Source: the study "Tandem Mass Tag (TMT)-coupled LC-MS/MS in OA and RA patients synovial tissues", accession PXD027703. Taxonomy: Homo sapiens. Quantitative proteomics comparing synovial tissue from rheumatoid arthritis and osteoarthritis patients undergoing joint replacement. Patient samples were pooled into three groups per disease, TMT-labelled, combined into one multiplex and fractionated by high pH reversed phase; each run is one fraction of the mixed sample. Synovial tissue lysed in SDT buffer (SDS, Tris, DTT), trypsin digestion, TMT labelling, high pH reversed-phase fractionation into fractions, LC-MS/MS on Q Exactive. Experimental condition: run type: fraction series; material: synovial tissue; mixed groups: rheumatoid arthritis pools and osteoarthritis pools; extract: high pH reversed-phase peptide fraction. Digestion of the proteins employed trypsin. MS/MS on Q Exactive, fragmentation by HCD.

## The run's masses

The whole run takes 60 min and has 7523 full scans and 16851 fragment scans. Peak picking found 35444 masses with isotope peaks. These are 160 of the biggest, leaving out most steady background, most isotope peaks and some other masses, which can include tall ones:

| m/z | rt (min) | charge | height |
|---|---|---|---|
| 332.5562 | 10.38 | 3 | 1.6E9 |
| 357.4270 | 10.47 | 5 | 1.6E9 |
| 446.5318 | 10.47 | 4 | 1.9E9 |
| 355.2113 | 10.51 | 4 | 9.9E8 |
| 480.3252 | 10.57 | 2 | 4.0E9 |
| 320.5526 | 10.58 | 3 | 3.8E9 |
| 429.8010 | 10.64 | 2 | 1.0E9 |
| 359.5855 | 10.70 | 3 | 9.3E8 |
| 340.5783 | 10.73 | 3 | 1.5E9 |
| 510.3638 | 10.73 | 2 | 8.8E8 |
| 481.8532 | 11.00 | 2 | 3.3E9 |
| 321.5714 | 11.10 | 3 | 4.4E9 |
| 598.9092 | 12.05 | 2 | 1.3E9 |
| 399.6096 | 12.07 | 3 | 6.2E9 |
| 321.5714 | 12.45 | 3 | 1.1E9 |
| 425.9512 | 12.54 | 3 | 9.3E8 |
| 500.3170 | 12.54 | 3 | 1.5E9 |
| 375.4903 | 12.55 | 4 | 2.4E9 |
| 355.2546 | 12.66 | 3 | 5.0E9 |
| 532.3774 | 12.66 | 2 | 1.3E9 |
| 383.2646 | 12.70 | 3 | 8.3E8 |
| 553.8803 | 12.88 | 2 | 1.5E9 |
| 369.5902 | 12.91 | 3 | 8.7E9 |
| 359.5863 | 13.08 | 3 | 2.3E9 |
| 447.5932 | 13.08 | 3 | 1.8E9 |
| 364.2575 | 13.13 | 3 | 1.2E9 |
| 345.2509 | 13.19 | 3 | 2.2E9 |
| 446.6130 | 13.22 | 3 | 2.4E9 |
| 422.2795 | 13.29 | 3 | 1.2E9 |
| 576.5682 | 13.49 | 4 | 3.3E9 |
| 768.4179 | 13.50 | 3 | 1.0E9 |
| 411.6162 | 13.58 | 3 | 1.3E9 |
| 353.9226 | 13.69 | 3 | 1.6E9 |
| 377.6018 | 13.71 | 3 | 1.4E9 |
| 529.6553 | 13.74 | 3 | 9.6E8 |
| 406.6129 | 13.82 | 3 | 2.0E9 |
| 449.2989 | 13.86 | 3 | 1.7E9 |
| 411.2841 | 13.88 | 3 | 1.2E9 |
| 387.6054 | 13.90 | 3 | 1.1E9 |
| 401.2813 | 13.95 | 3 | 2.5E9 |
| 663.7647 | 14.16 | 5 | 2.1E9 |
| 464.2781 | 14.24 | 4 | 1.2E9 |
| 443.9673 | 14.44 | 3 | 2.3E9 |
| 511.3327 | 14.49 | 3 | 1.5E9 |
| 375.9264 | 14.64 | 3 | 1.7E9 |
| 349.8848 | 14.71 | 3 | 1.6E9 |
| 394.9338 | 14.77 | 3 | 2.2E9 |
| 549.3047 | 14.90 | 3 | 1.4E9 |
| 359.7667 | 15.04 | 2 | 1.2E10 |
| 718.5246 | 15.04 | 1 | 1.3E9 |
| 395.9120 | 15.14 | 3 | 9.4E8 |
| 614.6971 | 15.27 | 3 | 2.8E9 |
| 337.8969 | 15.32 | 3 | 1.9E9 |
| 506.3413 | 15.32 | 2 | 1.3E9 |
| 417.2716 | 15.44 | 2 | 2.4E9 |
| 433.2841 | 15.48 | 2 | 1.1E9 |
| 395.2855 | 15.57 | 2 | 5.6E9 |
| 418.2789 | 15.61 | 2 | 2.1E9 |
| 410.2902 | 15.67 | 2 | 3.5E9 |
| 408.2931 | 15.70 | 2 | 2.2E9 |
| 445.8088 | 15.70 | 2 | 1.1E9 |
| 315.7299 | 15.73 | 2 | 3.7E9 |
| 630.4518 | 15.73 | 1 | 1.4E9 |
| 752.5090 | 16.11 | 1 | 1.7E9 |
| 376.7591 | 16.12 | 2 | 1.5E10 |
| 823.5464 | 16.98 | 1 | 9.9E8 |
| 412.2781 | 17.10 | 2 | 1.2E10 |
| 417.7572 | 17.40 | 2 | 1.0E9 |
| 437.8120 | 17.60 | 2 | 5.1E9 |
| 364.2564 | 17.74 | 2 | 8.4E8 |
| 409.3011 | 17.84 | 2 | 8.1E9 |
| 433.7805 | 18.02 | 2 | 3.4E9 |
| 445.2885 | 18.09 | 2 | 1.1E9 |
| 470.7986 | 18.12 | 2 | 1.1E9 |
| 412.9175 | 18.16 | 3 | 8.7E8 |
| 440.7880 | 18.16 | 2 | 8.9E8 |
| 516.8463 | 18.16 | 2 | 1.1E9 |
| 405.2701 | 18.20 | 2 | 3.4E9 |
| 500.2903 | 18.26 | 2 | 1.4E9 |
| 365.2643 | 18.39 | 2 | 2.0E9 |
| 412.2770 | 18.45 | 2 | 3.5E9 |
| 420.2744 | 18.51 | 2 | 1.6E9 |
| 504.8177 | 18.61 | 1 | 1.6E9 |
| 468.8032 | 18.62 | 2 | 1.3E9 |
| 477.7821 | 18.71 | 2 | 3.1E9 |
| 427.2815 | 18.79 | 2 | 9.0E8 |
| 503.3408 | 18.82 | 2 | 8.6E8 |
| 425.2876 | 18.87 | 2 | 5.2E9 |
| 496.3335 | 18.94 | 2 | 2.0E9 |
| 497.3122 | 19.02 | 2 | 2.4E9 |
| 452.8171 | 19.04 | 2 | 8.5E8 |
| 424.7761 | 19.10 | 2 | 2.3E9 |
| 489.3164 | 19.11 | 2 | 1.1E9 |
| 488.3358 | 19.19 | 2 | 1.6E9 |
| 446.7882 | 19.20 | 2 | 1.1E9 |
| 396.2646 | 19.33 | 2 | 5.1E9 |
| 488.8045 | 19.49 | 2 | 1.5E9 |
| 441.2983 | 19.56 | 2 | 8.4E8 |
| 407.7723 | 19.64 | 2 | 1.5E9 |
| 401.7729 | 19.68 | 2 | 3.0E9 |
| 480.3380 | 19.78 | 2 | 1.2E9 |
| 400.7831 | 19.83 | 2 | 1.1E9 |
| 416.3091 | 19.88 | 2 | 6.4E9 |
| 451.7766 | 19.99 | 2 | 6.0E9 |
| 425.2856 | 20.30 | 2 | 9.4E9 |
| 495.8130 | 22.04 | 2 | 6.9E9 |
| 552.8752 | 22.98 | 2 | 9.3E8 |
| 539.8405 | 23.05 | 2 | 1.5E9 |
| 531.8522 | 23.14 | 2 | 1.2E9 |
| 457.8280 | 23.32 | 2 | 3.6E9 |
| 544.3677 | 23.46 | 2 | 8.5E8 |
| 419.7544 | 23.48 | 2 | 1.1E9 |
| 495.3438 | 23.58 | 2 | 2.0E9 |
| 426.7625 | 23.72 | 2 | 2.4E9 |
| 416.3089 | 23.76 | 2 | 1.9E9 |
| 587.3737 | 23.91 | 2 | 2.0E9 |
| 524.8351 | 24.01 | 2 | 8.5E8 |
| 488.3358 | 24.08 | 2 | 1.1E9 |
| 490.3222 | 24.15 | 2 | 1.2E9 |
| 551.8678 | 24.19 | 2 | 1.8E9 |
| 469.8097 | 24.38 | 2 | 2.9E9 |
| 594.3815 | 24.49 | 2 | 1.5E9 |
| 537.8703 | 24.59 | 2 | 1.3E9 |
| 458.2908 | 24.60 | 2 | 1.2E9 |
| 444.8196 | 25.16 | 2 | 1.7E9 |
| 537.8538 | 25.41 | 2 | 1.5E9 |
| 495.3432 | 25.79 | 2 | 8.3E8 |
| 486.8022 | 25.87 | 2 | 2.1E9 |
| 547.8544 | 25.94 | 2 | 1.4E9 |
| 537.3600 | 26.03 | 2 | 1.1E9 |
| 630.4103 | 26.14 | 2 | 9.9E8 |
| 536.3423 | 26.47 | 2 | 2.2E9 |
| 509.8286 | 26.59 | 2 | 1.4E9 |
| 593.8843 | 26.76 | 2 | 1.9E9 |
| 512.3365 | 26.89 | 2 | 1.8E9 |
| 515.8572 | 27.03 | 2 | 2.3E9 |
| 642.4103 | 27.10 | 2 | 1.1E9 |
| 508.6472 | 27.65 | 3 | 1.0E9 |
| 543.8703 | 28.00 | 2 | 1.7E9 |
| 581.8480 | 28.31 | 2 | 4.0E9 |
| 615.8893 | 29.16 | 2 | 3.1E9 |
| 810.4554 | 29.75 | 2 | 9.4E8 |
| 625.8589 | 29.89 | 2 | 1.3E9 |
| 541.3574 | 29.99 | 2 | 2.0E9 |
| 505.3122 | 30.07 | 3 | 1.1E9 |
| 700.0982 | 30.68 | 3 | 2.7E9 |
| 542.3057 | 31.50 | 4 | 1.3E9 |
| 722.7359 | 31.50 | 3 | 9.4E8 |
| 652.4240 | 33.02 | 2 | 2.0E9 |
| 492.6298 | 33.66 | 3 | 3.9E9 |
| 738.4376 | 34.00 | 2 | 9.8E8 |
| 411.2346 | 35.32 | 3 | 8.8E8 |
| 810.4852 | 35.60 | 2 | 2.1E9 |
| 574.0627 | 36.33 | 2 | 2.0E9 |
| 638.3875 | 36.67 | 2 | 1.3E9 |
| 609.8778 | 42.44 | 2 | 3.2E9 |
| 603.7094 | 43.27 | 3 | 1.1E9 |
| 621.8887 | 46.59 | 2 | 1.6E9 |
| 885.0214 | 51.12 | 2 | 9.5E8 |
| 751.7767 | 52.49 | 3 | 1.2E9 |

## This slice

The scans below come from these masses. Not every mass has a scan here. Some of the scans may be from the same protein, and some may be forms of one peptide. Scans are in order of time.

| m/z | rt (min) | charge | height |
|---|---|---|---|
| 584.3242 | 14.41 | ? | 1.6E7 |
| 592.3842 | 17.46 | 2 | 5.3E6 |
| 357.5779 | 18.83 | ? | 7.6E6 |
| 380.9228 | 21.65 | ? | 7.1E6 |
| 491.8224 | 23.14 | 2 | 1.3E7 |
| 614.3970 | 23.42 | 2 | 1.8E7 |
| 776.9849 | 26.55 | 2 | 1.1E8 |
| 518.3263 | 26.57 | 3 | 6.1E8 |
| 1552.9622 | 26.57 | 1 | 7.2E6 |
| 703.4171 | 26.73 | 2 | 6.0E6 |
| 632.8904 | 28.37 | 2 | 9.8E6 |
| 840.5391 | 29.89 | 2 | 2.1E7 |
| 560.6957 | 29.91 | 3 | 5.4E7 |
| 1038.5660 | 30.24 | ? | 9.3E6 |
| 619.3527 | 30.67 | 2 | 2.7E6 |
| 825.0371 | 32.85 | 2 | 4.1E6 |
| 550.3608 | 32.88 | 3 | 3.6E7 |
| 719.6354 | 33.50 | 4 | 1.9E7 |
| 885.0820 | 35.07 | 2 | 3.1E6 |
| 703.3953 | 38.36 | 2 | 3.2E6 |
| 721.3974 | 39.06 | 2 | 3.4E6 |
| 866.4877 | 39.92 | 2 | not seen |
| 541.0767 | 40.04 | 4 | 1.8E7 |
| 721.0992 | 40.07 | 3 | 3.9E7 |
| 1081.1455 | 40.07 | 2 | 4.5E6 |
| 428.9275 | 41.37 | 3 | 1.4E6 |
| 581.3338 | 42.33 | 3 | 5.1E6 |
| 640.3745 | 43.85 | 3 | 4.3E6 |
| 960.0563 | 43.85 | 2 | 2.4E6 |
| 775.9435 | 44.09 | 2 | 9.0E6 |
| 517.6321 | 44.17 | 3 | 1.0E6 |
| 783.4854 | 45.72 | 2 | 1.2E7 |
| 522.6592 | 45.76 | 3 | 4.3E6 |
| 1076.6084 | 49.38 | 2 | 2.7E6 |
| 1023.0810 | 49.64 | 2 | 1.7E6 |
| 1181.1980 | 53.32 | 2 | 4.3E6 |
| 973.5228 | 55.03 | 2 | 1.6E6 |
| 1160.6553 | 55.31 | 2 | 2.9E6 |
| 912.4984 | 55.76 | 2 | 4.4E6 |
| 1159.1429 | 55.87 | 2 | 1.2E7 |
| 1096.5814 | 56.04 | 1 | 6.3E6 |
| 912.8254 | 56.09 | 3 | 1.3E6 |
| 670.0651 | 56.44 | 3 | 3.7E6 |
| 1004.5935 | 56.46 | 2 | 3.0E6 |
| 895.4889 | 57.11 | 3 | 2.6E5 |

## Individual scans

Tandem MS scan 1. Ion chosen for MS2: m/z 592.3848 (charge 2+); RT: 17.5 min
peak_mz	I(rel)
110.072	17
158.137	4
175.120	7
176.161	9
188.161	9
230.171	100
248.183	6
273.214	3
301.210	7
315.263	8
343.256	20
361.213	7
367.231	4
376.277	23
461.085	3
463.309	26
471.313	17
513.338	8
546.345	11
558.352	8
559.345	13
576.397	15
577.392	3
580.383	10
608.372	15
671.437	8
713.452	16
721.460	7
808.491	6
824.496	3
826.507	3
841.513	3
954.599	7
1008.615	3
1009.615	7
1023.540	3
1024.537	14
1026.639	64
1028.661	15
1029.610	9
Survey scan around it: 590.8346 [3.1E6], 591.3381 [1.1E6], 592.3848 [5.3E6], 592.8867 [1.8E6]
Peak assignments:
y1 +K(tmt): 376.277
y2 +S: 463.309
y3 +L: 576.397
y4 +H: 713.452
y6 +GA: 841.513
b1 +(tmt)-L: 343.256
b3 +GA: 471.313
b4 +H: 608.372
b5 +L: 721.460
b6 +S: 808.491
a1: 315.263
a4: 580.383
immonium H: 110.072
intact tag: 230.171
Candidate sequences: {"(tmt)-LGAHLSK(tmt)": "90%"}
Source protein: SKI family transcriptional corepressor 2 (SKOR2, Q2VWA4)

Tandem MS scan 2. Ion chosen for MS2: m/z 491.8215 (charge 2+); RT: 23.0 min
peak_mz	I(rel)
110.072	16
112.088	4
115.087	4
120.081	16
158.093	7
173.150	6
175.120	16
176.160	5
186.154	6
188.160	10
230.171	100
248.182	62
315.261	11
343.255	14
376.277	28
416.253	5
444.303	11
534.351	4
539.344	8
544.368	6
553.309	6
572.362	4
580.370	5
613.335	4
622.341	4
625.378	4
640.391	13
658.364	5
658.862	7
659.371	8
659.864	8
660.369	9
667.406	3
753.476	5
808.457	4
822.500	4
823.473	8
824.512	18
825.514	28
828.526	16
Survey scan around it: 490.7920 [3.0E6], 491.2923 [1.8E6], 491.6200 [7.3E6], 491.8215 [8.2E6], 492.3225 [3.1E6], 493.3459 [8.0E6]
Peak assignments: -
Candidate sequences: unknown

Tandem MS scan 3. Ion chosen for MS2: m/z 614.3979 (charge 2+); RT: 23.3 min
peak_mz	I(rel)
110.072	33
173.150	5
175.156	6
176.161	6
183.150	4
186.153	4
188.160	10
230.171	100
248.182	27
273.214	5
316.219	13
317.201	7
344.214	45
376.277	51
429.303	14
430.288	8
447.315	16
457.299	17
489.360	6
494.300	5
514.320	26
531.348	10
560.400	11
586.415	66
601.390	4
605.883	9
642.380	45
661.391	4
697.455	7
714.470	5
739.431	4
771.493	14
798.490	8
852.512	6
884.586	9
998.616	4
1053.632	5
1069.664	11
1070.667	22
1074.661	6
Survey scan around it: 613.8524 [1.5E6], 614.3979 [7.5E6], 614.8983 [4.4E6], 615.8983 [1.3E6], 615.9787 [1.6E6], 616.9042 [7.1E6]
Peak assignments:
y1 +K(tmt): 376.277
y2 +I: 489.360
y3 +P: 586.415
y4 +Q: 714.470
y5 +G: 771.493
y6 +L: 884.586
b1 +(tmt)-N: 344.214
b2 +L: 457.299
b3 +G: 514.320
b4 +Q: 642.380
b5 +P: 739.431
b6 +I: 852.512
y4-17: 697.455
a1: 316.219
a2: 429.303
precursor-17^2: 605.883
intact tag: 230.171
Candidate sequences: {"(tmt)-NLGQPIK(tmt)": "99%"}
Source protein: Heat shock 70 kDa protein 4 (HSPA4, P34932)

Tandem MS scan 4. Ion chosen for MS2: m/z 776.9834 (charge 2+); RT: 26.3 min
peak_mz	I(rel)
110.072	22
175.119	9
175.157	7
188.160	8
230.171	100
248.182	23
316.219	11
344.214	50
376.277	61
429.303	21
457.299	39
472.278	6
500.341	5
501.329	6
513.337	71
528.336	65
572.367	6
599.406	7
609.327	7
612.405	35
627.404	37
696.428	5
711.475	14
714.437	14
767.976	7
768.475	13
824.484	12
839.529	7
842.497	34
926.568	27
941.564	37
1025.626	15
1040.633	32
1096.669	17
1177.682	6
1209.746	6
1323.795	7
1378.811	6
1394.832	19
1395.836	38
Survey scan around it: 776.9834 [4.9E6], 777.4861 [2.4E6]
Peak assignments:
y1 +K(tmt): 376.277
y2 +H: 513.337
y3 +V: 612.405
y4 +V: 711.475
y5 +Q: 839.529
y6 +S: 926.568
y7 +V: 1025.626
y8 +A: 1096.669
y9 +L: 1209.746
b1 +(tmt)-N: 344.214
b2 +L: 457.299
b3 +A: 528.336
b4 +V: 627.404
b5 +S: 714.437
b6 +Q: 842.497
b7 +V: 941.564
b8 +V: 1040.633
b9 +H: 1177.682
b5-18: 696.428
b6-18: 824.484
a1: 316.219
a2: 429.303
a3: 500.341
a4: 599.406
precursor-18^2: 767.976
precursor-17^2: 768.475
immonium H: 110.072
intact tag: 230.171
Candidate sequences: {"(tmt)-NLAVSQVVHK(tmt)": "99%"}
Source protein: Alpha-1-antichymotrypsin (SERPINA3, P01011)

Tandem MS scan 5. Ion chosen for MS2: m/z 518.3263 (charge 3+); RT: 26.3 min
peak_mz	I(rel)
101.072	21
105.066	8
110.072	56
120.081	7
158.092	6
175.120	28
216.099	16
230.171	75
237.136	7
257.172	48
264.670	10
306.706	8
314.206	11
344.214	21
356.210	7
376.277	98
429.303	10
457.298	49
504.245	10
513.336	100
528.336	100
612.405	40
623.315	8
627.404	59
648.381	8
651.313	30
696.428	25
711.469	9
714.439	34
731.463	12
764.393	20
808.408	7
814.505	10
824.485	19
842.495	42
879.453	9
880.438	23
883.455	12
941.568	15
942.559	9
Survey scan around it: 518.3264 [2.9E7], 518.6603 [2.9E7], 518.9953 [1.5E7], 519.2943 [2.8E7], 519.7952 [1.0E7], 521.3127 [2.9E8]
The same neutral mass as scan 4, in a different charge state and at about the same time. Recurring here: that scan's b4, b5, b6, b7, y1, y2, y3 and y4.
Peak assignments:
y1 +K(tmt): 376.277
y2 +H: 513.336
y2^2: 257.172
y3 +V: 612.405
y3^2: 306.706
y4 +V: 711.469
b1 +(tmt)-N: 344.214
b2 +L: 457.298
b3 +A: 528.336
b4 +V: 627.404
b5 +S: 714.439
b6 +Q: 842.495
b7 +V: 941.568
b5-18: 696.428
b6-18: 824.485
a2: 429.303
a6: 814.505
SQ internal: 216.099
VH internal: 237.136
immonium Q: 101.072
immonium H: 110.072
intact tag: 230.171
Candidate sequences: {"(tmt)-NLAVSQVVHK(tmt)": "99%"}
Source protein: Alpha-1-antichymotrypsin (SERPINA3, P01011)

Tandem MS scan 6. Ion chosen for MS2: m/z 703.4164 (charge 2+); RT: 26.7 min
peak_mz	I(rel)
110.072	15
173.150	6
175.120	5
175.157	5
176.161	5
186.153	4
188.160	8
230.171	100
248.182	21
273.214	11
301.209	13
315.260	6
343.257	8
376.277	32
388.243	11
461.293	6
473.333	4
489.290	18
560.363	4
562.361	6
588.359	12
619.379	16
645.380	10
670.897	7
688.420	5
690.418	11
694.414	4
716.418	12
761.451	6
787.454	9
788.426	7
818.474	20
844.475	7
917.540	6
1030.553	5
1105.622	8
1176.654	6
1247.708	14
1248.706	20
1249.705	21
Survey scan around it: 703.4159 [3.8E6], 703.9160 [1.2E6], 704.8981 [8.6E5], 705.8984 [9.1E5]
Peak assignments:
y1 +K(tmt): 376.277
y2 +W: 562.361
y3 +G: 619.379
y4 +A: 690.418
y5 +A: 761.451
y6 +G: 818.474
y7 +V: 917.540
y9 +ST: 1105.622
b1 +(tmt)-A: 301.209
b2 +S: 388.243
b3 +T: 489.290
b4 +V: 588.359
b5 +G: 645.380
b6 +A: 716.418
b7 +A: 787.454
b8 +G: 844.475
b9 +W: 1030.553
a1: 273.214
a3: 461.293
a4: 560.363
a6: 688.420
precursor-18^2: 694.414
intact tag: 230.171
Candidate sequences: {"(tmt)-ASTVGAAGWK(tmt)": "99%"}
Source protein: Deoxyuridine 5'-triphosphate nucleotidohydrolase, mitochondrial (DUT, P33316)

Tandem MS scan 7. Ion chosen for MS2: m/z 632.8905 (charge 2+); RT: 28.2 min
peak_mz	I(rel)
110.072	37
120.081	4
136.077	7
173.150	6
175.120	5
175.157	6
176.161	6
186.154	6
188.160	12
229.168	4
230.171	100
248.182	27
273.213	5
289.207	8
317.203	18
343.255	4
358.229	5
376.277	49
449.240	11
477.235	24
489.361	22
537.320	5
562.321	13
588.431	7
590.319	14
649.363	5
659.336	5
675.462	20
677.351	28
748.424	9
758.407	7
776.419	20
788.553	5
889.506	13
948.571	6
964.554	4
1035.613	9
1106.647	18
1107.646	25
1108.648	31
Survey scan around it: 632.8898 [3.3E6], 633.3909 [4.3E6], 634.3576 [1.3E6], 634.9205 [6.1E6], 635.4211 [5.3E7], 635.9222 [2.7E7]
Peak assignments:
y1 +K(tmt): 376.277
y2 +L: 489.361
y3 +V: 588.431
y4 +S: 675.462
y5 +I: 788.553
y6 +C(cam): 948.571
b1 +(tmt)-S: 317.203
b2 +C(cam): 477.235
b3 +I: 590.319
b4 +S: 677.351
b5 +V: 776.419
b6 +L: 889.506
b4-18: 659.336
b5-18: 758.407
a1: 289.207
a2: 449.240
a3: 562.321
a5: 748.424
intact tag: 230.171
Candidate sequences: {"(tmt)-SC(cam)ISVLK(tmt)": "50%", "(tmt)-SC(cam)ISVIK(tmt)": "50%"}
Mass alone cannot separate the I and L versions.
Source protein: E3 ubiquitin-protein ligase TRIM47 (TRIM47, Q96LD4) (or a close relative)

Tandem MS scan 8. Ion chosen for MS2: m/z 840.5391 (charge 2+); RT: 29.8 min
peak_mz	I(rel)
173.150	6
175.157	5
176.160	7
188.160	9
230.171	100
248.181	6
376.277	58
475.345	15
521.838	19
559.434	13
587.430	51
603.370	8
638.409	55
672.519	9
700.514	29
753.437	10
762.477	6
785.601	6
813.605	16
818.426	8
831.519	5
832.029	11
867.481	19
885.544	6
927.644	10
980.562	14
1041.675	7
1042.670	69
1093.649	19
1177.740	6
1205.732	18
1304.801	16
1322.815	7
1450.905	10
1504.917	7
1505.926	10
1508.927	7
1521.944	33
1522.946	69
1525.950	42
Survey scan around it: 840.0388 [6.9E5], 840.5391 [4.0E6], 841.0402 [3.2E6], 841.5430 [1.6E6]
Peak assignments:
y1 +K(tmt): 376.277
y2 +V: 475.345
y3 +Y: 638.409
y4 +D: 753.437
y5 +N: 867.481
y6 +I: 980.562
y7 +L: 1093.649
b1 +(tmt)-K(tmt): 587.430
b2 +L: 700.514
b3 +I: 813.605
b4 +N: 927.644
b5 +D: 1042.670
b5^2: 521.838
b6 +Y: 1205.732
b6^2: 603.370
b7 +V: 1304.801
a1: 559.434
a2: 672.519
a3: 785.601
a6: 1177.740
precursor-17^2: 832.029
intact tag: 230.171
Candidate sequences: {"(tmt)-K(tmt)LINDYVK(tmt)": "99%"}
Source protein: Alpha-1-antichymotrypsin (SERPINA3, P01011)

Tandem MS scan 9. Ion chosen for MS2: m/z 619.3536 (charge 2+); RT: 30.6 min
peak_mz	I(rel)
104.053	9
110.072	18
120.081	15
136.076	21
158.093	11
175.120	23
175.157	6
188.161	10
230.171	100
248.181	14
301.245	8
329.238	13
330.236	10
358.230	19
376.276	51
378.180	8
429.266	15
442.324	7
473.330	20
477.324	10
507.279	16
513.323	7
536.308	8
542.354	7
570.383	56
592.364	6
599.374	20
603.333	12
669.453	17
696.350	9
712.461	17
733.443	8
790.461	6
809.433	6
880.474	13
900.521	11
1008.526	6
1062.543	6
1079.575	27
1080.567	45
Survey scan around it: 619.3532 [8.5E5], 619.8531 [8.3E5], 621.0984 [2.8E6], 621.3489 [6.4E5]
Peak assignments:
y1 +R: 175.120
y6: 696.350
y7 +I: 809.433
y8 +A: 880.474
b1 +(tmt)-Q: 358.230
b2 +A: 429.266
b3 +I: 542.354
b4 +G: 599.374
b5 +L: 712.461
b7 +MG: 900.521
y1-17: 158.093
y3-17: 378.180
a1: 330.236
immonium M: 104.053
immonium Y: 136.076
intact tag: 230.171
Candidate sequences: {"(tmt)-QAIGLMGYR": "99%"}
Source protein: Grancalcin (GCA, P28676)

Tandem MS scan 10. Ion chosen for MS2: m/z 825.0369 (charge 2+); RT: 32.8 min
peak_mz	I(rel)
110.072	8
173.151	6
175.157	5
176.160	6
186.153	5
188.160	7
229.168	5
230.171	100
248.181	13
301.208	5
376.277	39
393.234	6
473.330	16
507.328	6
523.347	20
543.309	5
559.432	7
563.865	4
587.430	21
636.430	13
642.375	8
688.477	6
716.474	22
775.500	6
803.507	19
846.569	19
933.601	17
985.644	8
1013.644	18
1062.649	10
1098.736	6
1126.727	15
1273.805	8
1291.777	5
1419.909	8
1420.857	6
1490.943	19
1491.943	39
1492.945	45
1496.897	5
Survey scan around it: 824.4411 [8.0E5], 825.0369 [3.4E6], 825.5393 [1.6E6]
Peak assignments:
y1 +K(tmt): 376.277
y2 +F: 523.347
y3 +L: 636.430
y5 +PL: 846.569
y6 +S: 933.601
y7 +E: 1062.649
b1 +(tmt)-K(tmt): 587.430
b2 +E: 716.474
b3 +S: 803.507
b5 +PL: 1013.644
b5^2: 507.328
b6 +L: 1126.727
b6^2: 563.865
b7 +F: 1273.805
a1: 559.432
a2: 688.477
a5: 985.644
a6: 1098.736
intact tag: 230.171
Candidate sequences: {"(tmt)-K(tmt)ESPLLFK(tmt)": "99%"}
Source protein: Moesin (MSN, P26038)

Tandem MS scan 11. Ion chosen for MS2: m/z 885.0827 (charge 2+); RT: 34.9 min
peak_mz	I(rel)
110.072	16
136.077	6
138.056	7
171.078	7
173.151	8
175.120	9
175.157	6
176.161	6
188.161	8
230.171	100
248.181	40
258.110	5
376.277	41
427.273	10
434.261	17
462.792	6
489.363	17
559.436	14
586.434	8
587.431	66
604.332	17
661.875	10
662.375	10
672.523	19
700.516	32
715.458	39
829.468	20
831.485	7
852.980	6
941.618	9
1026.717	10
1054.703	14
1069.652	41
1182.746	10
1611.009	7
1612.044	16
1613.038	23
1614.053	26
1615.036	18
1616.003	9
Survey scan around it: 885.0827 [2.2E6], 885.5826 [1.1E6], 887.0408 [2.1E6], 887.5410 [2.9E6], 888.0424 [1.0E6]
Peak assignments:
y1 +K(tmt): 376.277
y2 +L: 489.363
y4 +PE: 715.458
y8: 1069.652
y9 +I: 1182.746
b1 +(tmt)-K(tmt): 587.431
b2 +I: 700.516
b5 +PSG: 941.618
b6 +L: 1054.703
a1: 559.436
a2: 672.523
a6: 1026.717
intact tag: 230.171
Candidate sequences: {"(tmt)-K(tmt)IPSGLPELK(tmt)": "99%"}
Source protein: Asporin (ASPN, Q9BXN1)

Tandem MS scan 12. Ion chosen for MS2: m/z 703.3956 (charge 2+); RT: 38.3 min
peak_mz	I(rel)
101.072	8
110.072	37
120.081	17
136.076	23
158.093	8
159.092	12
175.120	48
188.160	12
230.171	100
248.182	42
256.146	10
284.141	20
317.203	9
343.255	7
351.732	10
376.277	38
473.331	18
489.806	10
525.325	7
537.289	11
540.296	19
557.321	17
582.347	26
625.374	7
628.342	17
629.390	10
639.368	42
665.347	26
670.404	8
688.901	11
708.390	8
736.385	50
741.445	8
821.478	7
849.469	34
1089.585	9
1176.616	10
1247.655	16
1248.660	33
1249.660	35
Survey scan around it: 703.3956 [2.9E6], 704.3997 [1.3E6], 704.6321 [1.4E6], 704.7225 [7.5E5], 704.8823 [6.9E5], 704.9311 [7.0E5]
Peak assignments:
y1 +R: 175.120
y4 +PWV: 557.321
y5 +L: 670.404
y6 +A: 741.445
y9 +GYQ: 1089.585
b1 +(tmt)-S: 317.203
b3 +GY: 537.289
b4 +Q: 665.347
b5 +A: 736.385
b6 +L: 849.469
y1-17: 158.093
y4-17: 540.296
a5: 708.390
a6: 821.478
immonium Q: 101.072
immonium Y: 136.076
immonium W: 159.092
intact tag: 230.171
Candidate sequences: {"(tmt)-SGYQALPWVR": "99%"}
Source protein: AP-1 complex subunit mu-1 (AP1M1, Q9BXS5) (or a close relative)

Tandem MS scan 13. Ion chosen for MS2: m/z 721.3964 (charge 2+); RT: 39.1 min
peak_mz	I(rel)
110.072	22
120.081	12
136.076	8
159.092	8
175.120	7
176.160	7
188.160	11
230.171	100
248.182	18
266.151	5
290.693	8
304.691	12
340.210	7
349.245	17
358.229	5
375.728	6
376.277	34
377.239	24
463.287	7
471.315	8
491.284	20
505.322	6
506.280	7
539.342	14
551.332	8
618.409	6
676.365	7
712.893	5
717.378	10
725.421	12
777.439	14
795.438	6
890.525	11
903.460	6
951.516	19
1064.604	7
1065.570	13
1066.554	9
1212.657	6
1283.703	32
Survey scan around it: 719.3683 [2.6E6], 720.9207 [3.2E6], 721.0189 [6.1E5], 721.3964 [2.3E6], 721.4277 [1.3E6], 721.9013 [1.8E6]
Peak assignments:
y1 +K(tmt): 376.277
y2 +Y: 539.342
y3 +W: 725.421
y5 +PE: 951.516
y6 +N: 1065.570
b1 +(tmt)-F: 377.239
b2 +N: 491.284
b4 +PE: 717.378
b5 +W: 903.460
a1: 349.245
a2: 463.287
precursor-17^2: 712.893
immonium F: 120.081
immonium Y: 136.076
immonium W: 159.092
intact tag: 230.171
Candidate sequences: {"(tmt)-FNPEWYK(tmt)": "90%"}
Source protein: Ectonucleotide pyrophosphatase/phosphodiesterase family member 1 (ENPP1, P22413)

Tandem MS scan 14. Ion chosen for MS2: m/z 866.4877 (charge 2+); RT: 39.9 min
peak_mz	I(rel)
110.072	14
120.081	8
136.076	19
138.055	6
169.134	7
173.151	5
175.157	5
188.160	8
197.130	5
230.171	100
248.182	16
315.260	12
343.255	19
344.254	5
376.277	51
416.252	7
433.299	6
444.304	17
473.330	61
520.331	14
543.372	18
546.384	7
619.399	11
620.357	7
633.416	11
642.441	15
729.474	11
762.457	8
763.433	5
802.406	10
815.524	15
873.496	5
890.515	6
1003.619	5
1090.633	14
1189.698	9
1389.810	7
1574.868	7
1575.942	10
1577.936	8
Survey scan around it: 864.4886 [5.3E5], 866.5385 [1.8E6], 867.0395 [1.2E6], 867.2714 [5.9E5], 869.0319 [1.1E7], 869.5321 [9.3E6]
Peak assignments:
y1 +K(tmt): 376.277
y2 +P: 473.330
b1 +(tmt)-W: 416.252
b4 +WAE: 802.406
intact tag: 230.171
Candidate sequences: {"(tmt)-WWAEVQQTPK(tmt) via the M+1 peak": "65%", "another sequence or form": "35%"}
Source protein: Huntingtin (HTT, P42858), if the peptide is right

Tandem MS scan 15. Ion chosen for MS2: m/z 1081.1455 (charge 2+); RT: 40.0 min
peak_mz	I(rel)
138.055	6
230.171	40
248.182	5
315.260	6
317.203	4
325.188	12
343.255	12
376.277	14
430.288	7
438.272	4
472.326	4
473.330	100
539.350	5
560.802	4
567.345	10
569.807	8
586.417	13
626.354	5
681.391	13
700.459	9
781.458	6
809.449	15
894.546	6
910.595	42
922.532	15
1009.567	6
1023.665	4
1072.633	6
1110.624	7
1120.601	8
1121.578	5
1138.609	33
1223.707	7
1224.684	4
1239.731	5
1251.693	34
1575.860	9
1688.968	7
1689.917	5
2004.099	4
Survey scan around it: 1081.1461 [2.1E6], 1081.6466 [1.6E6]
Peak assignments:
y1 +K(tmt): 376.277
y2 +P: 473.330
y3 +L: 586.417
y4 +N: 700.459
y6 +PL: 910.595
b1 +(tmt)-L: 343.255
b2 +S: 430.288
b3 +H: 567.345
b4 +N: 681.391
b5 +Q: 809.449
b6 +L: 922.532
b7 +S: 1009.567
b8 +E: 1138.609
b8^2: 569.807
b9 +I: 1251.693
b9^2: 626.354
b12 +PLN: 1575.860
b13 +L: 1688.968
b8-18: 1120.601
b8-17: 1121.578
b8-18^2: 560.802
a1: 315.260
a3: 539.350
a5: 781.458
precursor-17^2: 1072.633
PLN internal: 325.188
IPLN internal: 438.272
intact tag: 230.171
Candidate sequences: {"(tmt)-LSHNQLSEIPLNLPK(tmt)": "99%"}
Source protein: Asporin (ASPN, Q9BXN1)

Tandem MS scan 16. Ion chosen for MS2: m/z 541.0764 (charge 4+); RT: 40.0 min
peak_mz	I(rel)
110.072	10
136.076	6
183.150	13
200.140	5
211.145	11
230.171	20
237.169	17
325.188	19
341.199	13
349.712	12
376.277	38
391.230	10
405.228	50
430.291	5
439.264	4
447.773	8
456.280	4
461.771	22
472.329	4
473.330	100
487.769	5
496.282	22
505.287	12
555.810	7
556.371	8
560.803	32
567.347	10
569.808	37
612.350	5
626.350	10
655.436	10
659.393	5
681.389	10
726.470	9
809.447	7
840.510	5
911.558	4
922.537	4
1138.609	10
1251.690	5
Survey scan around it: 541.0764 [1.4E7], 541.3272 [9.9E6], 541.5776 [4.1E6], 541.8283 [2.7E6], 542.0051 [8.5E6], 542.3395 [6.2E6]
Same neutral mass as scan 15, in a different charge state and at about the same time. Recurring here: that scan's b5, b6, b8, b8^2, b9, b9^2, y1 and y2.
Peak assignments:
y1 +K(tmt): 376.277
y2 +P: 473.330
y2^2: 237.169
b2 +(tmt)-LS: 430.291
b3 +H: 567.347
b4 +N: 681.389
b4^2: 341.199
b5 +Q: 809.447
b5^2: 405.228
b6 +L: 922.537
b6^2: 461.771
b7^2 +S: 505.287
b8 +E: 1138.609
b8^2: 569.808
b9 +I: 1251.690
b9^2: 626.350
b7-18^2: 496.282
b8-18^2: 560.803
IP-28 internal: 183.150
IP internal: 211.145
PLN internal: 325.188
immonium H: 110.072
intact tag: 230.171
Candidate sequences: {"(tmt)-LSHNQLSEIPLNLPK(tmt)": "99%"}
Source protein: Asporin (ASPN, Q9BXN1)

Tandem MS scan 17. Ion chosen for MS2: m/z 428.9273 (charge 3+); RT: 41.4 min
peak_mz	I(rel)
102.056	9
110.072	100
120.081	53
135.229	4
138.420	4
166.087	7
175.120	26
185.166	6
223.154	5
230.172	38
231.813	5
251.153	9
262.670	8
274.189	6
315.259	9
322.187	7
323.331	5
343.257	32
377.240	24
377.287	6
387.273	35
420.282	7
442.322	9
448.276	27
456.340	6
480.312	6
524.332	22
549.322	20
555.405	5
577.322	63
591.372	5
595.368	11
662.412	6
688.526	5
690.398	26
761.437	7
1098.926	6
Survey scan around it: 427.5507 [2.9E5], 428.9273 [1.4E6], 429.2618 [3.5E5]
Peak assignments:
y1 +R: 175.120
y2 +V: 274.189
y3 +L: 387.273
y4 +H: 524.332
y4^2: 262.670
y5 +A: 595.368
b1 +(tmt)-F: 377.240
b2 +A: 448.276
b3 +E: 577.322
b4 +L: 690.398
b5 +A: 761.437
a2: 420.282
a3: 549.322
a4: 662.412
HL-28 internal: 223.154
HL internal: 251.153
LAH internal: 322.187
immonium E: 102.056
immonium H: 110.072
immonium F: 120.081
intact tag: 230.172
Candidate sequences: {"(tmt)-FAELAHLVR": "99%"}
Source protein: Huntingtin (HTT, P42858)

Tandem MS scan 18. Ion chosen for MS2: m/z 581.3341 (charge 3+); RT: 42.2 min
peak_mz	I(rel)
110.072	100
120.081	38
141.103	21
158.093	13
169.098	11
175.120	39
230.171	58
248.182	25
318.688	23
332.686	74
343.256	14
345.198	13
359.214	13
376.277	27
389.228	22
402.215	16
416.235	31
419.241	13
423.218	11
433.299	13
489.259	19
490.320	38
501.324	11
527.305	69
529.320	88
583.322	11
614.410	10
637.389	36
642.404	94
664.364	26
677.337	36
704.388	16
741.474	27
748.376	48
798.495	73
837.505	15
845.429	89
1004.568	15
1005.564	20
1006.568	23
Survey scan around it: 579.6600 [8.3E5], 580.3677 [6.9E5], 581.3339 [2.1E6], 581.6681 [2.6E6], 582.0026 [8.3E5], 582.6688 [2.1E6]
Peak assignments:
y1 +R: 175.120
y3 +PF: 419.241
y6 +GSN: 677.337
y7 +A: 748.376
y8 +P: 845.429
y8^2: 423.218
b1 +(tmt)-D: 345.198
b2 +A: 416.235
b3 +L: 529.320
b4 +L: 642.404
b5 +V: 741.474
b6 +G: 798.495
y1-17: 158.093
y3-17: 402.215
a3: 501.324
a4: 614.410
PA-28 internal: 141.103
PA internal: 169.098
immonium F: 120.081
intact tag: 230.171
Candidate sequences: {"(tmt)-DALLVGVPAGSNPFR": "99%"}
Source protein: Guanine nucleotide-binding protein G(I)/G(S)/G(O) subunit gamma-10 (GNG10, P50151)

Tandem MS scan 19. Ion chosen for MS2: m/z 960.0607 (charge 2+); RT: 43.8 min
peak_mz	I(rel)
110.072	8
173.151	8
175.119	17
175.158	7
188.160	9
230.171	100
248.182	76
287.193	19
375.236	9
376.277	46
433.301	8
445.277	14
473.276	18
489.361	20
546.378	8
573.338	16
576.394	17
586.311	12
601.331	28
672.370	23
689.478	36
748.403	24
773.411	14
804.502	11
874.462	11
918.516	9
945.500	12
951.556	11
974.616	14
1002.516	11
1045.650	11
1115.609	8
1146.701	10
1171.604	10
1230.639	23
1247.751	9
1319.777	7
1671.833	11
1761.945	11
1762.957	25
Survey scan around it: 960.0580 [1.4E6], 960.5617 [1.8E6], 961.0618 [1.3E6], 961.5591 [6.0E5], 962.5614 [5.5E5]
Peak assignments:
y1 +K(tmt): 376.277
y2 +L: 489.361
y3 +S: 576.394
y4 +L: 689.478
y5 +D: 804.502
y7 +GL: 974.616
y8 +A: 1045.650
y9 +T: 1146.701
y10 +T: 1247.751
b1 +(tmt)-G: 287.193
b2 +W: 473.276
b3 +Q: 601.331
b4 +A: 672.370
b5 +T: 773.411
b6 +T: 874.462
b7 +A: 945.500
b8 +G: 1002.516
b9 +L: 1115.609
b10 +D: 1230.639
a2: 445.277
a3: 573.338
precursor-17^2: 951.556
intact tag: 230.171
Candidate sequences: {"(tmt)-GWQATTAGLDLSLK(tmt)": "99%"}
Source protein: Scavenger receptor class A member 3 (SCARA3, Q6AZY7)

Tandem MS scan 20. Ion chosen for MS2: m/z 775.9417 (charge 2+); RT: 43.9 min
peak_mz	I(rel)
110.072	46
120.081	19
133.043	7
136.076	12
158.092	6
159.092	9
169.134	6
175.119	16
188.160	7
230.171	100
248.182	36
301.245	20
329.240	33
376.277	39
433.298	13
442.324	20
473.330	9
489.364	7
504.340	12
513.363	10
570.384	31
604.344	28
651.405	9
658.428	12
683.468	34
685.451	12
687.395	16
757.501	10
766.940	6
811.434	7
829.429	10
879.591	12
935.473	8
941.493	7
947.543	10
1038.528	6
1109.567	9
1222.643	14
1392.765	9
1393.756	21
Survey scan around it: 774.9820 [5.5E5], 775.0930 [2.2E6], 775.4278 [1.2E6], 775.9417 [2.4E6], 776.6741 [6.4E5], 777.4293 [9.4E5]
Peak assignments:
y1 +R: 175.119
y6: 604.344
y10: 1038.528
y11 +A: 1109.567
y12 +L: 1222.643
b1 +(tmt)-V: 329.240
b2 +L: 442.324
b3 +A: 513.363
b5 +TA: 685.451
b7 +FD: 947.543
y1-17: 158.092
a1: 301.245
precursor-18^2: 766.940
immonium F: 120.081
intact tag: 230.171
Candidate sequences: {"(tmt)-VLATAFDTTLGGR": "99%"}
Source protein: Heat shock 70 kDa protein 4 (HSPA4, P34932)

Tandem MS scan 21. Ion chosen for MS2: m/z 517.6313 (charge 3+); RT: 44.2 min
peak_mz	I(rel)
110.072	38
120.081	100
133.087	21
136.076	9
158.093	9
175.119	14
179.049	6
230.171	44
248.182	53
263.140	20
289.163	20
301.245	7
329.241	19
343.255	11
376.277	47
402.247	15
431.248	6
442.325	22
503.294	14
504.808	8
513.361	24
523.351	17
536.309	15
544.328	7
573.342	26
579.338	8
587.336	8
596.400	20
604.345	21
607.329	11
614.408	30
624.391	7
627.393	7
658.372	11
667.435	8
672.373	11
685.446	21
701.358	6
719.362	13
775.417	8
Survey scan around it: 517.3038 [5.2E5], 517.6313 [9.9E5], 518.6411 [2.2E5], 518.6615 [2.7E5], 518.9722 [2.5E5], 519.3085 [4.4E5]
Same neutral mass as scan 20, at another charge and at about the same time. Shared peaks include scan 20's b1, b2, b3, b5, y1 and y6.
Peak assignments:
y1 +R: 175.119
y3 +GG: 289.163
y4 +L: 402.247
y5 +T: 503.294
y6 +T: 604.345
y7 +D: 719.362
b1 +(tmt)-V: 329.241
b2 +L: 442.325
b3 +A: 513.361
b4 +T: 614.408
b5 +A: 685.446
y1-17: 158.093
y7-18: 701.358
b4-18: 596.400
b5-18: 667.435
a1: 301.245
immonium F: 120.081
intact tag: 230.171
Candidate sequences: {"(tmt)-VLATAFDTTLGGR": "99%"}
Source protein: Heat shock 70 kDa protein 4 (HSPA4, P34932)

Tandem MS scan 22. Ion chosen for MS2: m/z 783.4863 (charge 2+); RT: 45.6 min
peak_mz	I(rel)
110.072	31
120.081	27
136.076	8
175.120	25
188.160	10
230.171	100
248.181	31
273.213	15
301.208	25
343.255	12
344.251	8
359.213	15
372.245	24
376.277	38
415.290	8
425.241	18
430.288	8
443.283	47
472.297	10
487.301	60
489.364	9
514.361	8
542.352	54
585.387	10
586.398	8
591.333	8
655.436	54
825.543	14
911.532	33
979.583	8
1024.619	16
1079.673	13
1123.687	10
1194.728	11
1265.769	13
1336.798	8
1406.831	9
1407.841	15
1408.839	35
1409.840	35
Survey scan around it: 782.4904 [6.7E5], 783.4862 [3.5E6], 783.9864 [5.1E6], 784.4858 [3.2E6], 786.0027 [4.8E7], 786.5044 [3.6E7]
Peak assignments:
y1 +R: 175.120
y4 +LAQ: 487.301
y8: 911.532
y9 +L: 1024.619
y10 +V: 1123.687
y11 +A: 1194.728
y12 +A: 1265.769
b1 +(tmt)-A: 301.208
b2 +A: 372.245
b3 +A: 443.283
b4 +V: 542.352
b5 +L: 655.436
b9: 1079.673
a1: 273.213
a2: 344.251
a3: 415.290
PVLD internal: 425.241
intact tag: 230.171
Candidate sequences: {"(tmt)-AAAVLPVLDLAQR": "99%"}
Source protein: NADH dehydrogenase [ubiquinone] flavoprotein 2, mitochondrial (NDUFV2, P19404)

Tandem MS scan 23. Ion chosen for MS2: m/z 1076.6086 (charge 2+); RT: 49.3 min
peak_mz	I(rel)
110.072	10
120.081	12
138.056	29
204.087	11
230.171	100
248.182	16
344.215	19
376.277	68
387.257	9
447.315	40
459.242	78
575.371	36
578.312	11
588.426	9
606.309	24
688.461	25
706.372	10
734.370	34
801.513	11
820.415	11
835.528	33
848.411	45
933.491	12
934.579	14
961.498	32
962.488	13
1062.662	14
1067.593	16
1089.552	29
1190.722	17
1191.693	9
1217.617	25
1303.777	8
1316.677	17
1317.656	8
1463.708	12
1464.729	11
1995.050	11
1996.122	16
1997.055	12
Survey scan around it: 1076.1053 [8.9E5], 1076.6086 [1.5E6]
Peak assignments:
y1 +K(tmt): 376.277
y2 +A: 447.315
y3 +Q: 575.371
y4 +L: 688.461
y5 +F: 835.528
y7 +QV: 1062.662
y8 +Q: 1190.722
b1 +(tmt)-N: 344.215
b2 +D: 459.242
b3 +F: 606.309
b4 +Q: 734.370
b5 +N: 848.411
b6 +L: 961.498
b7 +Q: 1089.552
b8 +Q: 1217.617
b9 +V: 1316.677
a3: 578.312
a4: 706.372
a5: 820.415
precursor-17^2: 1067.593
immonium F: 120.081
intact tag: 230.171
Candidate sequences: {"(tmt)-NDFQNLQQVFLQAK(tmt) via the M+1 peak": "99%"}
Source protein: Collectin-12 (COLEC12, Q5KU26)

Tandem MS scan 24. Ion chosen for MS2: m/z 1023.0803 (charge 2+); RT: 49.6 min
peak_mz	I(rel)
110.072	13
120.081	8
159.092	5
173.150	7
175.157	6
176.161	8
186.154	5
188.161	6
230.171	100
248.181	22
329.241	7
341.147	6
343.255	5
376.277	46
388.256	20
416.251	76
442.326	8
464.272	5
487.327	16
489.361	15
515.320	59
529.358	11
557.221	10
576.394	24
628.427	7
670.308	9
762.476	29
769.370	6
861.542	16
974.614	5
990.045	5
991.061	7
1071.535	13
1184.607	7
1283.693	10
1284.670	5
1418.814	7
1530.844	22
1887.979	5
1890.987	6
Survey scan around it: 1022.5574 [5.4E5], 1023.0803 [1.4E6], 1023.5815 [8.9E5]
Peak assignments:
y1 +K(tmt): 376.277
y2 +I: 489.361
y3 +S: 576.394
y4 +W: 762.476
y5 +V: 861.542
y11: 1530.844
b1 +(tmt)-W: 416.251
b2 +V: 515.320
b7: 1071.535
b9 +IV: 1283.693
a1: 388.256
a2: 487.327
PEN internal: 341.147
PENSE internal: 557.221
PENSEI internal: 670.308
immonium W: 159.092
intact tag: 230.171
Candidate sequences: {"(tmt)-WVPENSEIVWSIK(tmt)": "99%"}
Source protein: AP-1 complex subunit mu-1 (AP1M1, Q9BXS5)

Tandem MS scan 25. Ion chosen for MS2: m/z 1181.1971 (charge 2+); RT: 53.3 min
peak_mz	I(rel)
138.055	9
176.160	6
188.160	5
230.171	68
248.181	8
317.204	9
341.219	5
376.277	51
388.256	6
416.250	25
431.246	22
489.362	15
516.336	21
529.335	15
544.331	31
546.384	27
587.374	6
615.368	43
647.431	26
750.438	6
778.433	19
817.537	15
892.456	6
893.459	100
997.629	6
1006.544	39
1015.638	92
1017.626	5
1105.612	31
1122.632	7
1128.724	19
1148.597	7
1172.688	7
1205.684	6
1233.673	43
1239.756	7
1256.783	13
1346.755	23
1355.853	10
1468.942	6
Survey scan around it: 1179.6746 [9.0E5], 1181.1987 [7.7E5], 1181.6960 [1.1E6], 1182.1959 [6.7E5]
Peak assignments:
y1 +K(tmt): 376.277
y2 +I: 489.362
y3 +G: 546.384
y4 +T: 647.431
y6 +GL: 817.537
y8 +PT: 1015.638
y9 +L: 1128.724
y10 +Q: 1256.783
y11 +V: 1355.853
y12 +I: 1468.942
b1 +(tmt)-S: 317.204
b2 +N: 431.246
b3 +L: 544.331
b4 +A: 615.368
b5 +Y: 778.433
b6 +D: 893.459
b7 +I: 1006.544
b8 +V: 1105.612
b9 +Q: 1233.673
b10 +L: 1346.755
y8-18: 997.629
y10-17: 1239.756
a3: 516.336
a4: 587.374
a5: 750.438
a9: 1205.684
precursor-17^2: 1172.688
IVQ internal: 341.219
intact tag: 230.171
Candidate sequences: {"(tmt)-SNLAYDIVQLPTGLTGIK(tmt)": "99%"}
Source protein: Heat shock 70 kDa protein 4 (HSPA4, P34932)

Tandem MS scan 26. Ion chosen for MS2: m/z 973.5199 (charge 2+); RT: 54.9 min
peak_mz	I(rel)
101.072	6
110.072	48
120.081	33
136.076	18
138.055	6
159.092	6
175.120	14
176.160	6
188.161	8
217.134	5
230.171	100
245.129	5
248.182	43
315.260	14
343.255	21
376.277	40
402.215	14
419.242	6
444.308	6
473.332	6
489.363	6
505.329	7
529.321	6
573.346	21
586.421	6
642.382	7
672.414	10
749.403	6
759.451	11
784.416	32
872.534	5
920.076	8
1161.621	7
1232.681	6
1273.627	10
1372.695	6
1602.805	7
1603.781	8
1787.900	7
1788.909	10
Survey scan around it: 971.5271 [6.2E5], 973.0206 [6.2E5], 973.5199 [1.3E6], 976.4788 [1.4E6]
Peak assignments: -
Candidate sequences: not identified

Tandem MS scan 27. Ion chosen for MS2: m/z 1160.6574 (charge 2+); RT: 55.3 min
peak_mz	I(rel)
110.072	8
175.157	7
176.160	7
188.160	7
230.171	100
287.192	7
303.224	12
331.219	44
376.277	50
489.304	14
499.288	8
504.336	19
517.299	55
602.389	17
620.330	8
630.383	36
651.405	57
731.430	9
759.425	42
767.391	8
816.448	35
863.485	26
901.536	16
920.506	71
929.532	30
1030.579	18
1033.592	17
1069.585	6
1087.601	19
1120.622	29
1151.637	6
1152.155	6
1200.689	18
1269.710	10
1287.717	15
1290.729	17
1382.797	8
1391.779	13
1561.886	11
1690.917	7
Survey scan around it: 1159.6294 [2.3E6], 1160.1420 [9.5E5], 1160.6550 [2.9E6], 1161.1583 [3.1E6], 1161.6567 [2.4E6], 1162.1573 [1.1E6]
Peak assignments:
y1 +K(tmt): 376.277
y2 +Q: 504.336
y3 +F: 651.405
y5 +PD: 863.485
y6 +G: 920.506
y7 +I: 1033.592
y8 +S: 1120.622
y10 +GL: 1290.729
y11 +T: 1391.779
y13 +GL: 1561.886
y14 +E: 1690.917
b1 +(tmt)-T: 331.219
b2 +W: 517.299
b3 +I: 630.383
b4 +E: 759.425
b5 +G: 816.448
b6 +L: 929.532
b7 +T: 1030.579
b8 +G: 1087.601
b9 +L: 1200.689
b10 +S: 1287.717
b2-18: 499.288
b8-18: 1069.585
b10-18: 1269.710
b11-18: 1382.797
a1: 303.224
a2: 489.304
a3: 602.389
a4: 731.430
a6: 901.536
intact tag: 230.171
Candidate sequences: {"(tmt)-TWIEGLTGLSIGPDFQK(tmt)": "99%"}
Source protein: Calponin-2 (CNN2, Q99439)

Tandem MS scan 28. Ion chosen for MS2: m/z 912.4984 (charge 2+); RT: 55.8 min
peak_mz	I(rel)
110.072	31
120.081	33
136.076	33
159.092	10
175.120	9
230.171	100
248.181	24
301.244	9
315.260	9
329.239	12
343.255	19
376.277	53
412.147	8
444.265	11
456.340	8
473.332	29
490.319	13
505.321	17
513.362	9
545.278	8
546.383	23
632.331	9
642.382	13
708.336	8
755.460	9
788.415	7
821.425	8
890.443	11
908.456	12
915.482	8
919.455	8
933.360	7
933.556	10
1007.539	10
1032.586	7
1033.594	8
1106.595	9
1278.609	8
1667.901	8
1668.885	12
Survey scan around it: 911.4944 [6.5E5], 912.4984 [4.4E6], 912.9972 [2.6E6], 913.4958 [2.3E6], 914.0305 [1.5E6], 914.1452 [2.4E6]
Peak assignments:
y1 +K(tmt): 376.277
y3 +GL: 546.383
b1 +(tmt)-V: 329.239
b2 +D: 444.265
b4 +GM: 632.331
b6 +VG: 788.415
b7 +M: 919.455
b10 +LMD: 1278.609
a1: 301.244
intact tag: 230.171
Candidate sequences: {"(tmt)-VDGMVGMLMDGLK(tmt)": "99%"}
Source protein: Ectonucleotide pyrophosphatase/phosphodiesterase family member 1 (ENPP1, P22413)

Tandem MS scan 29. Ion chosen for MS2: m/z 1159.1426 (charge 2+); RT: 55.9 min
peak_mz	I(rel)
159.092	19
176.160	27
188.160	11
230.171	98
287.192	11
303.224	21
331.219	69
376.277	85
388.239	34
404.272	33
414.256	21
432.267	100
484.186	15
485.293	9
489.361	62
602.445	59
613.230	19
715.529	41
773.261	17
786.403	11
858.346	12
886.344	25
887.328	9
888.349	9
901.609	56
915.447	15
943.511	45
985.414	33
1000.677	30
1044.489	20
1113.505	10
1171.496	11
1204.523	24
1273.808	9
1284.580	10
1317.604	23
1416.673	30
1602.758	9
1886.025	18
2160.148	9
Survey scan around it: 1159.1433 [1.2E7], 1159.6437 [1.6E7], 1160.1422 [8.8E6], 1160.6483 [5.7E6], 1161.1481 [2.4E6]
Peak assignments:
y1 +K(tmt): 376.277
y2 +L: 489.361
y3 +L: 602.445
y4 +L: 715.529
y5 +W: 901.609
y6 +V: 1000.677
y13: 1886.025
y13^2: 943.511
b1 +(tmt)-T: 331.219
b2 +T: 432.267
b5 +PPC(cam): 786.403
b6 +E: 915.447
b7 +E: 1044.489
b8 +C(cam): 1204.523
b9 +I: 1317.604
b10 +V: 1416.673
b11 +W: 1602.758
b2-18: 414.256
a1: 303.224
a2: 404.272
PPC(cam)E internal: 484.186
PPC(cam)EE internal: 613.230
PPC(cam)EEC(cam) internal: 773.261
immonium W: 159.092
intact tag: 230.171
Candidate sequences: {"(tmt)-TTPPC(cam)EEC(cam)IVWLLLK(tmt)": "99%"}
Source protein: Carbonic anhydrase 3 (CA3, P07451)

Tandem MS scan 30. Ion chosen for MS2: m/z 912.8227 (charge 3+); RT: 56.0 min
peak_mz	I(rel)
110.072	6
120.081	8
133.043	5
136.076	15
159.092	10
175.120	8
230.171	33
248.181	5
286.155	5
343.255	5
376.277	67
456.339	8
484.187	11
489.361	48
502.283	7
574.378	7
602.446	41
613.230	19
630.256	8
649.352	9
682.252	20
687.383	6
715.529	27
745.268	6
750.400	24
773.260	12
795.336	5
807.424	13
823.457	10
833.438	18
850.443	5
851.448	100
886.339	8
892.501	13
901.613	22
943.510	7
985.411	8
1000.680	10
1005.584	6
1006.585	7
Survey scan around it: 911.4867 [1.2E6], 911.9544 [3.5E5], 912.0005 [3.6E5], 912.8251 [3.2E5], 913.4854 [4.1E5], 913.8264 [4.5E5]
Compared with scan 29, the neutral mass is about 419.18 Da heavier. Shared peaks include that scan's y1, y2, y3, y4, y5, y6 and y13^2. Moved by the same mass: scan 29's b1 to 750.400 (b5 here), b2 to 851.448 (b6 here).
Peak assignments:
y1 +K(tmt): 376.277
y2 +L: 489.361
y3 +L: 602.446
y4 +L: 715.529
y5 +W: 901.613
y6 +V: 1000.680
y13^2: 943.510
b3 +(tmt)-QGS: 502.283
b4 +F: 649.352
b5 +T: 750.400
b6 +T: 851.448
b6-18: 833.438
a6: 823.457
VW internal: 286.155
PPC(cam)E internal: 484.187
PPC(cam)EE internal: 613.230
PPC(cam)EEC(cam) internal: 773.260
immonium F: 120.081
immonium C(cam): 133.043
immonium W: 159.092
intact tag: 230.171
Candidate sequences: {"(tmt)-QGSFTTPPC(cam)EEC(cam)IVWLLLK(tmt)": "99%"}
Source protein: Carbonic anhydrase 3 (CA3, P07451)

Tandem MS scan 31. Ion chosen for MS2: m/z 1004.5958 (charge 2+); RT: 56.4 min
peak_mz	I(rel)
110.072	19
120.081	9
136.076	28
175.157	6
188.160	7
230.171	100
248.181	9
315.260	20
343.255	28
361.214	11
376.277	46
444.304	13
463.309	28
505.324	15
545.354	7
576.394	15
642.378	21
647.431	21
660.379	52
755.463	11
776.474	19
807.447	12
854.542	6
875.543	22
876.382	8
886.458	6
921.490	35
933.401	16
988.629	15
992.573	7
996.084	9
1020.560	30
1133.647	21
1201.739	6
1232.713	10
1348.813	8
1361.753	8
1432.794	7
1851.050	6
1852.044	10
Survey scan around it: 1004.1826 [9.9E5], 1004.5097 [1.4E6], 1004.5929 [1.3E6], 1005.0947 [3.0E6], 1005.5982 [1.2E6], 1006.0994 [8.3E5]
Peak assignments:
y1 +K(tmt): 376.277
y2 +S: 463.309
y3 +L: 576.394
y4 +A: 647.431
y5 +E: 776.474
y6 +V: 875.543
y7 +I: 988.629
y9 +NV: 1201.739
y10 +F: 1348.813
b1 +(tmt)-L: 343.255
b2 +T: 444.304
b3 +T: 545.354
b4 +D: 660.379
b5 +F: 807.447
b6 +N: 921.490
b7 +V: 1020.560
b8 +I: 1133.647
b9 +V: 1232.713
b10 +E: 1361.753
b11 +A: 1432.794
a1: 315.260
precursor-17^2: 996.084
immonium F: 120.081
intact tag: 230.171
Candidate sequences: {"(tmt)-LTTDFNVIVEALSK(tmt)": "99%"}
Source protein: Lupus La protein (SSB, P05455)

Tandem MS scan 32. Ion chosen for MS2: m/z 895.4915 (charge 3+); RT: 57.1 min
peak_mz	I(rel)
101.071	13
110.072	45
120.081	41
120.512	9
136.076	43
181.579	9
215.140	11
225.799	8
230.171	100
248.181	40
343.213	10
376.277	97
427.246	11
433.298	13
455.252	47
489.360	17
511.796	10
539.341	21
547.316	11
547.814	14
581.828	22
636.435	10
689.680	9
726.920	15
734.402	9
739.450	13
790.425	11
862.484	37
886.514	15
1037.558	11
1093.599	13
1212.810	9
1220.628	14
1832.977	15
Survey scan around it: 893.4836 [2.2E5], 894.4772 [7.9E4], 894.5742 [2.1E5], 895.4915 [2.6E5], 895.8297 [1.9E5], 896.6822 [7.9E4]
Peak assignments:
y1 +K(tmt): 376.277
y2 +Y: 539.341
y4 +SL: 739.450
y5 +F: 886.514
b7^2: 455.252
b8^2 +L: 511.796
b9 +A: 1093.599
b9^2: 547.316
b14^2: 790.425
b10-18^2: 581.828
immonium H: 110.072
immonium F: 120.081
immonium Y: 136.076
intact tag: 230.171
b9^2+i: 547.814
Candidate sequences: {"(tmt)-GTHVDLGLASANVDFAFSLYK(tmt) via the M+1 peak": "90%"}
Source protein: Alpha-1-antichymotrypsin (SERPINA3, P01011)

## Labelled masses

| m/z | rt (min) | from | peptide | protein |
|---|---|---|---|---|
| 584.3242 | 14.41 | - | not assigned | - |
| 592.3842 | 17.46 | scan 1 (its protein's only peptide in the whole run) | (tmt)-LGAHLSK(tmt) | SKOR2 (rests on one peptide) |
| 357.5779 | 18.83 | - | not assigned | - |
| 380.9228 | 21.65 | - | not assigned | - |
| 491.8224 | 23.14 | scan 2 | not assigned | - |
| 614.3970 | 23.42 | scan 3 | (tmt)-NLGQPIK(tmt) | HSPA4 |
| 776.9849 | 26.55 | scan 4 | (tmt)-NLAVSQVVHK(tmt) | SERPINA3 |
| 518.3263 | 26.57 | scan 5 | (tmt)-NLAVSQVVHK(tmt) | SERPINA3 |
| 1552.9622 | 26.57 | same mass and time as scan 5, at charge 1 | (tmt)-NLAVSQVVHK(tmt) | SERPINA3 |
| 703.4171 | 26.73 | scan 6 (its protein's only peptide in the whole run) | (tmt)-ASTVGAAGWK(tmt) | DUT (rests on one peptide) |
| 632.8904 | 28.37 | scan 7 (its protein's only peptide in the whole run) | (tmt)-SC(cam)ISVLK(tmt) (I or L uncertain) | TRIM47 (or a close relative) (rests on one peptide) |
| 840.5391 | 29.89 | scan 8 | (tmt)-K(tmt)LINDYVK(tmt) | SERPINA3 |
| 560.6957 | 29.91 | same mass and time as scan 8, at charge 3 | (tmt)-K(tmt)LINDYVK(tmt) | SERPINA3 |
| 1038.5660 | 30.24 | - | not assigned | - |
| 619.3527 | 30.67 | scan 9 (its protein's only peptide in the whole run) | (tmt)-QAIGLMGYR | GCA (rests on one peptide) |
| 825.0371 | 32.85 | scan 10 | (tmt)-K(tmt)ESPLLFK(tmt) | MSN |
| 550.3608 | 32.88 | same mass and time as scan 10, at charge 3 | (tmt)-K(tmt)ESPLLFK(tmt) | MSN |
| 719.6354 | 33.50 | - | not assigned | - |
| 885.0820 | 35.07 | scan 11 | (tmt)-K(tmt)IPSGLPELK(tmt) | ASPN |
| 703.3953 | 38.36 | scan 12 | (tmt)-SGYQALPWVR | AP1M1 (or a close relative) |
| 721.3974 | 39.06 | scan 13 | (tmt)-FNPEWYK(tmt) | ENPP1 |
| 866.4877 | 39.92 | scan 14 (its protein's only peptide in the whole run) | (tmt)-WWAEVQQTPK(tmt) via the M+1 peak (uncertain) | HTT, if the peptide is right (rests on one peptide) |
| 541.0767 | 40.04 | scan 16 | (tmt)-LSHNQLSEIPLNLPK(tmt) | ASPN |
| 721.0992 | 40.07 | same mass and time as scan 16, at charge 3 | (tmt)-LSHNQLSEIPLNLPK(tmt) | ASPN |
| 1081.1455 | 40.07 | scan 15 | (tmt)-LSHNQLSEIPLNLPK(tmt) | ASPN |
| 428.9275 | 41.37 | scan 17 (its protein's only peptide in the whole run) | (tmt)-FAELAHLVR | HTT (rests on one peptide) |
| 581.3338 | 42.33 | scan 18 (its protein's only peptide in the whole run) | (tmt)-DALLVGVPAGSNPFR | GNG10 (rests on one peptide) |
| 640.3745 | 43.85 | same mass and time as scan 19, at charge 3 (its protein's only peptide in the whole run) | (tmt)-GWQATTAGLDLSLK(tmt) | SCARA3 (rests on one peptide) |
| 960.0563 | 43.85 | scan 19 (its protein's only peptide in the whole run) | (tmt)-GWQATTAGLDLSLK(tmt) | SCARA3 (rests on one peptide) |
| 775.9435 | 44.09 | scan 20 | (tmt)-VLATAFDTTLGGR | HSPA4 |
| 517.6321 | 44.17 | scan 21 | (tmt)-VLATAFDTTLGGR | HSPA4 |
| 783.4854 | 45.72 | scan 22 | (tmt)-AAAVLPVLDLAQR | NDUFV2 |
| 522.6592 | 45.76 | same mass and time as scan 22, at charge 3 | (tmt)-AAAVLPVLDLAQR | NDUFV2 |
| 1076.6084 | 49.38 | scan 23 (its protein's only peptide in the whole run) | (tmt)-NDFQNLQQVFLQAK(tmt) via the M+1 peak | COLEC12 (rests on one peptide) |
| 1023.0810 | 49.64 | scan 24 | (tmt)-WVPENSEIVWSIK(tmt) | AP1M1 |
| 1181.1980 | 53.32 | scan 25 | (tmt)-SNLAYDIVQLPTGLTGIK(tmt) | HSPA4 |
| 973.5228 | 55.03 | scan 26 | not assigned | - |
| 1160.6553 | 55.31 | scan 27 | (tmt)-TWIEGLTGLSIGPDFQK(tmt) | CNN2 |
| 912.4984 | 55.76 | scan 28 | (tmt)-VDGMVGMLMDGLK(tmt) | ENPP1 |
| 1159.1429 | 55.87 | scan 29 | (tmt)-TTPPC(cam)EEC(cam)IVWLLLK(tmt) | CA3 |
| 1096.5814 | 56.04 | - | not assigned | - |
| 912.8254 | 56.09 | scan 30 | (tmt)-QGSFTTPPC(cam)EEC(cam)IVWLLLK(tmt) | CA3 |
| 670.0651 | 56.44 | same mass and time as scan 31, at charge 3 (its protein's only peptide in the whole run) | (tmt)-LTTDFNVIVEALSK(tmt) | SSB (rests on one peptide) |
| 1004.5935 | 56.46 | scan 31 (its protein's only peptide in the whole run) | (tmt)-LTTDFNVIVEALSK(tmt) | SSB (rests on one peptide) |
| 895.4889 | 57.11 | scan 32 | (tmt)-GTHVDLGLASANVDFAFSLYK(tmt) via the M+1 peak | SERPINA3 |

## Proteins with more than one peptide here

- Scans 3, 20, 21 and 25: 3 peptides of Heat shock 70 kDa protein 4 (HSPA4, P34932). These scans cover residues 85-102, 222-234 and 680-686 of its 840 residues.
- Scans 4, 5, 8 and 32: 3 peptides of Alpha-1-antichymotrypsin (SERPINA3, P01011). These scans cover residues 42-62, 178-185 and 351-360 of its 423 residues.
- Scans 11, 15 and 16: 2 peptides of Asporin (ASPN, Q9BXN1). These scans cover residues 157-171 and 303-312 of its 380 residues.
- Scans 12 and 24: 2 peptides of AP-1 complex subunit mu-1 (AP1M1, Q9BXS5). These scans cover residues 334-346 and 401-410 of its 423 residues. 1 of the peptides could also come from a close relative.
- Scans 13 and 28: 2 peptides of Ectonucleotide pyrophosphatase/phosphodiesterase family member 1 (ENPP1, P22413). These scans cover residues 296-302 and 396-408 of its 925 residues.
- Scans 29 and 30: 2 peptides of Carbonic anhydrase 3 (CA3, P07451). These scans cover residues 194-212 of its 260 residues.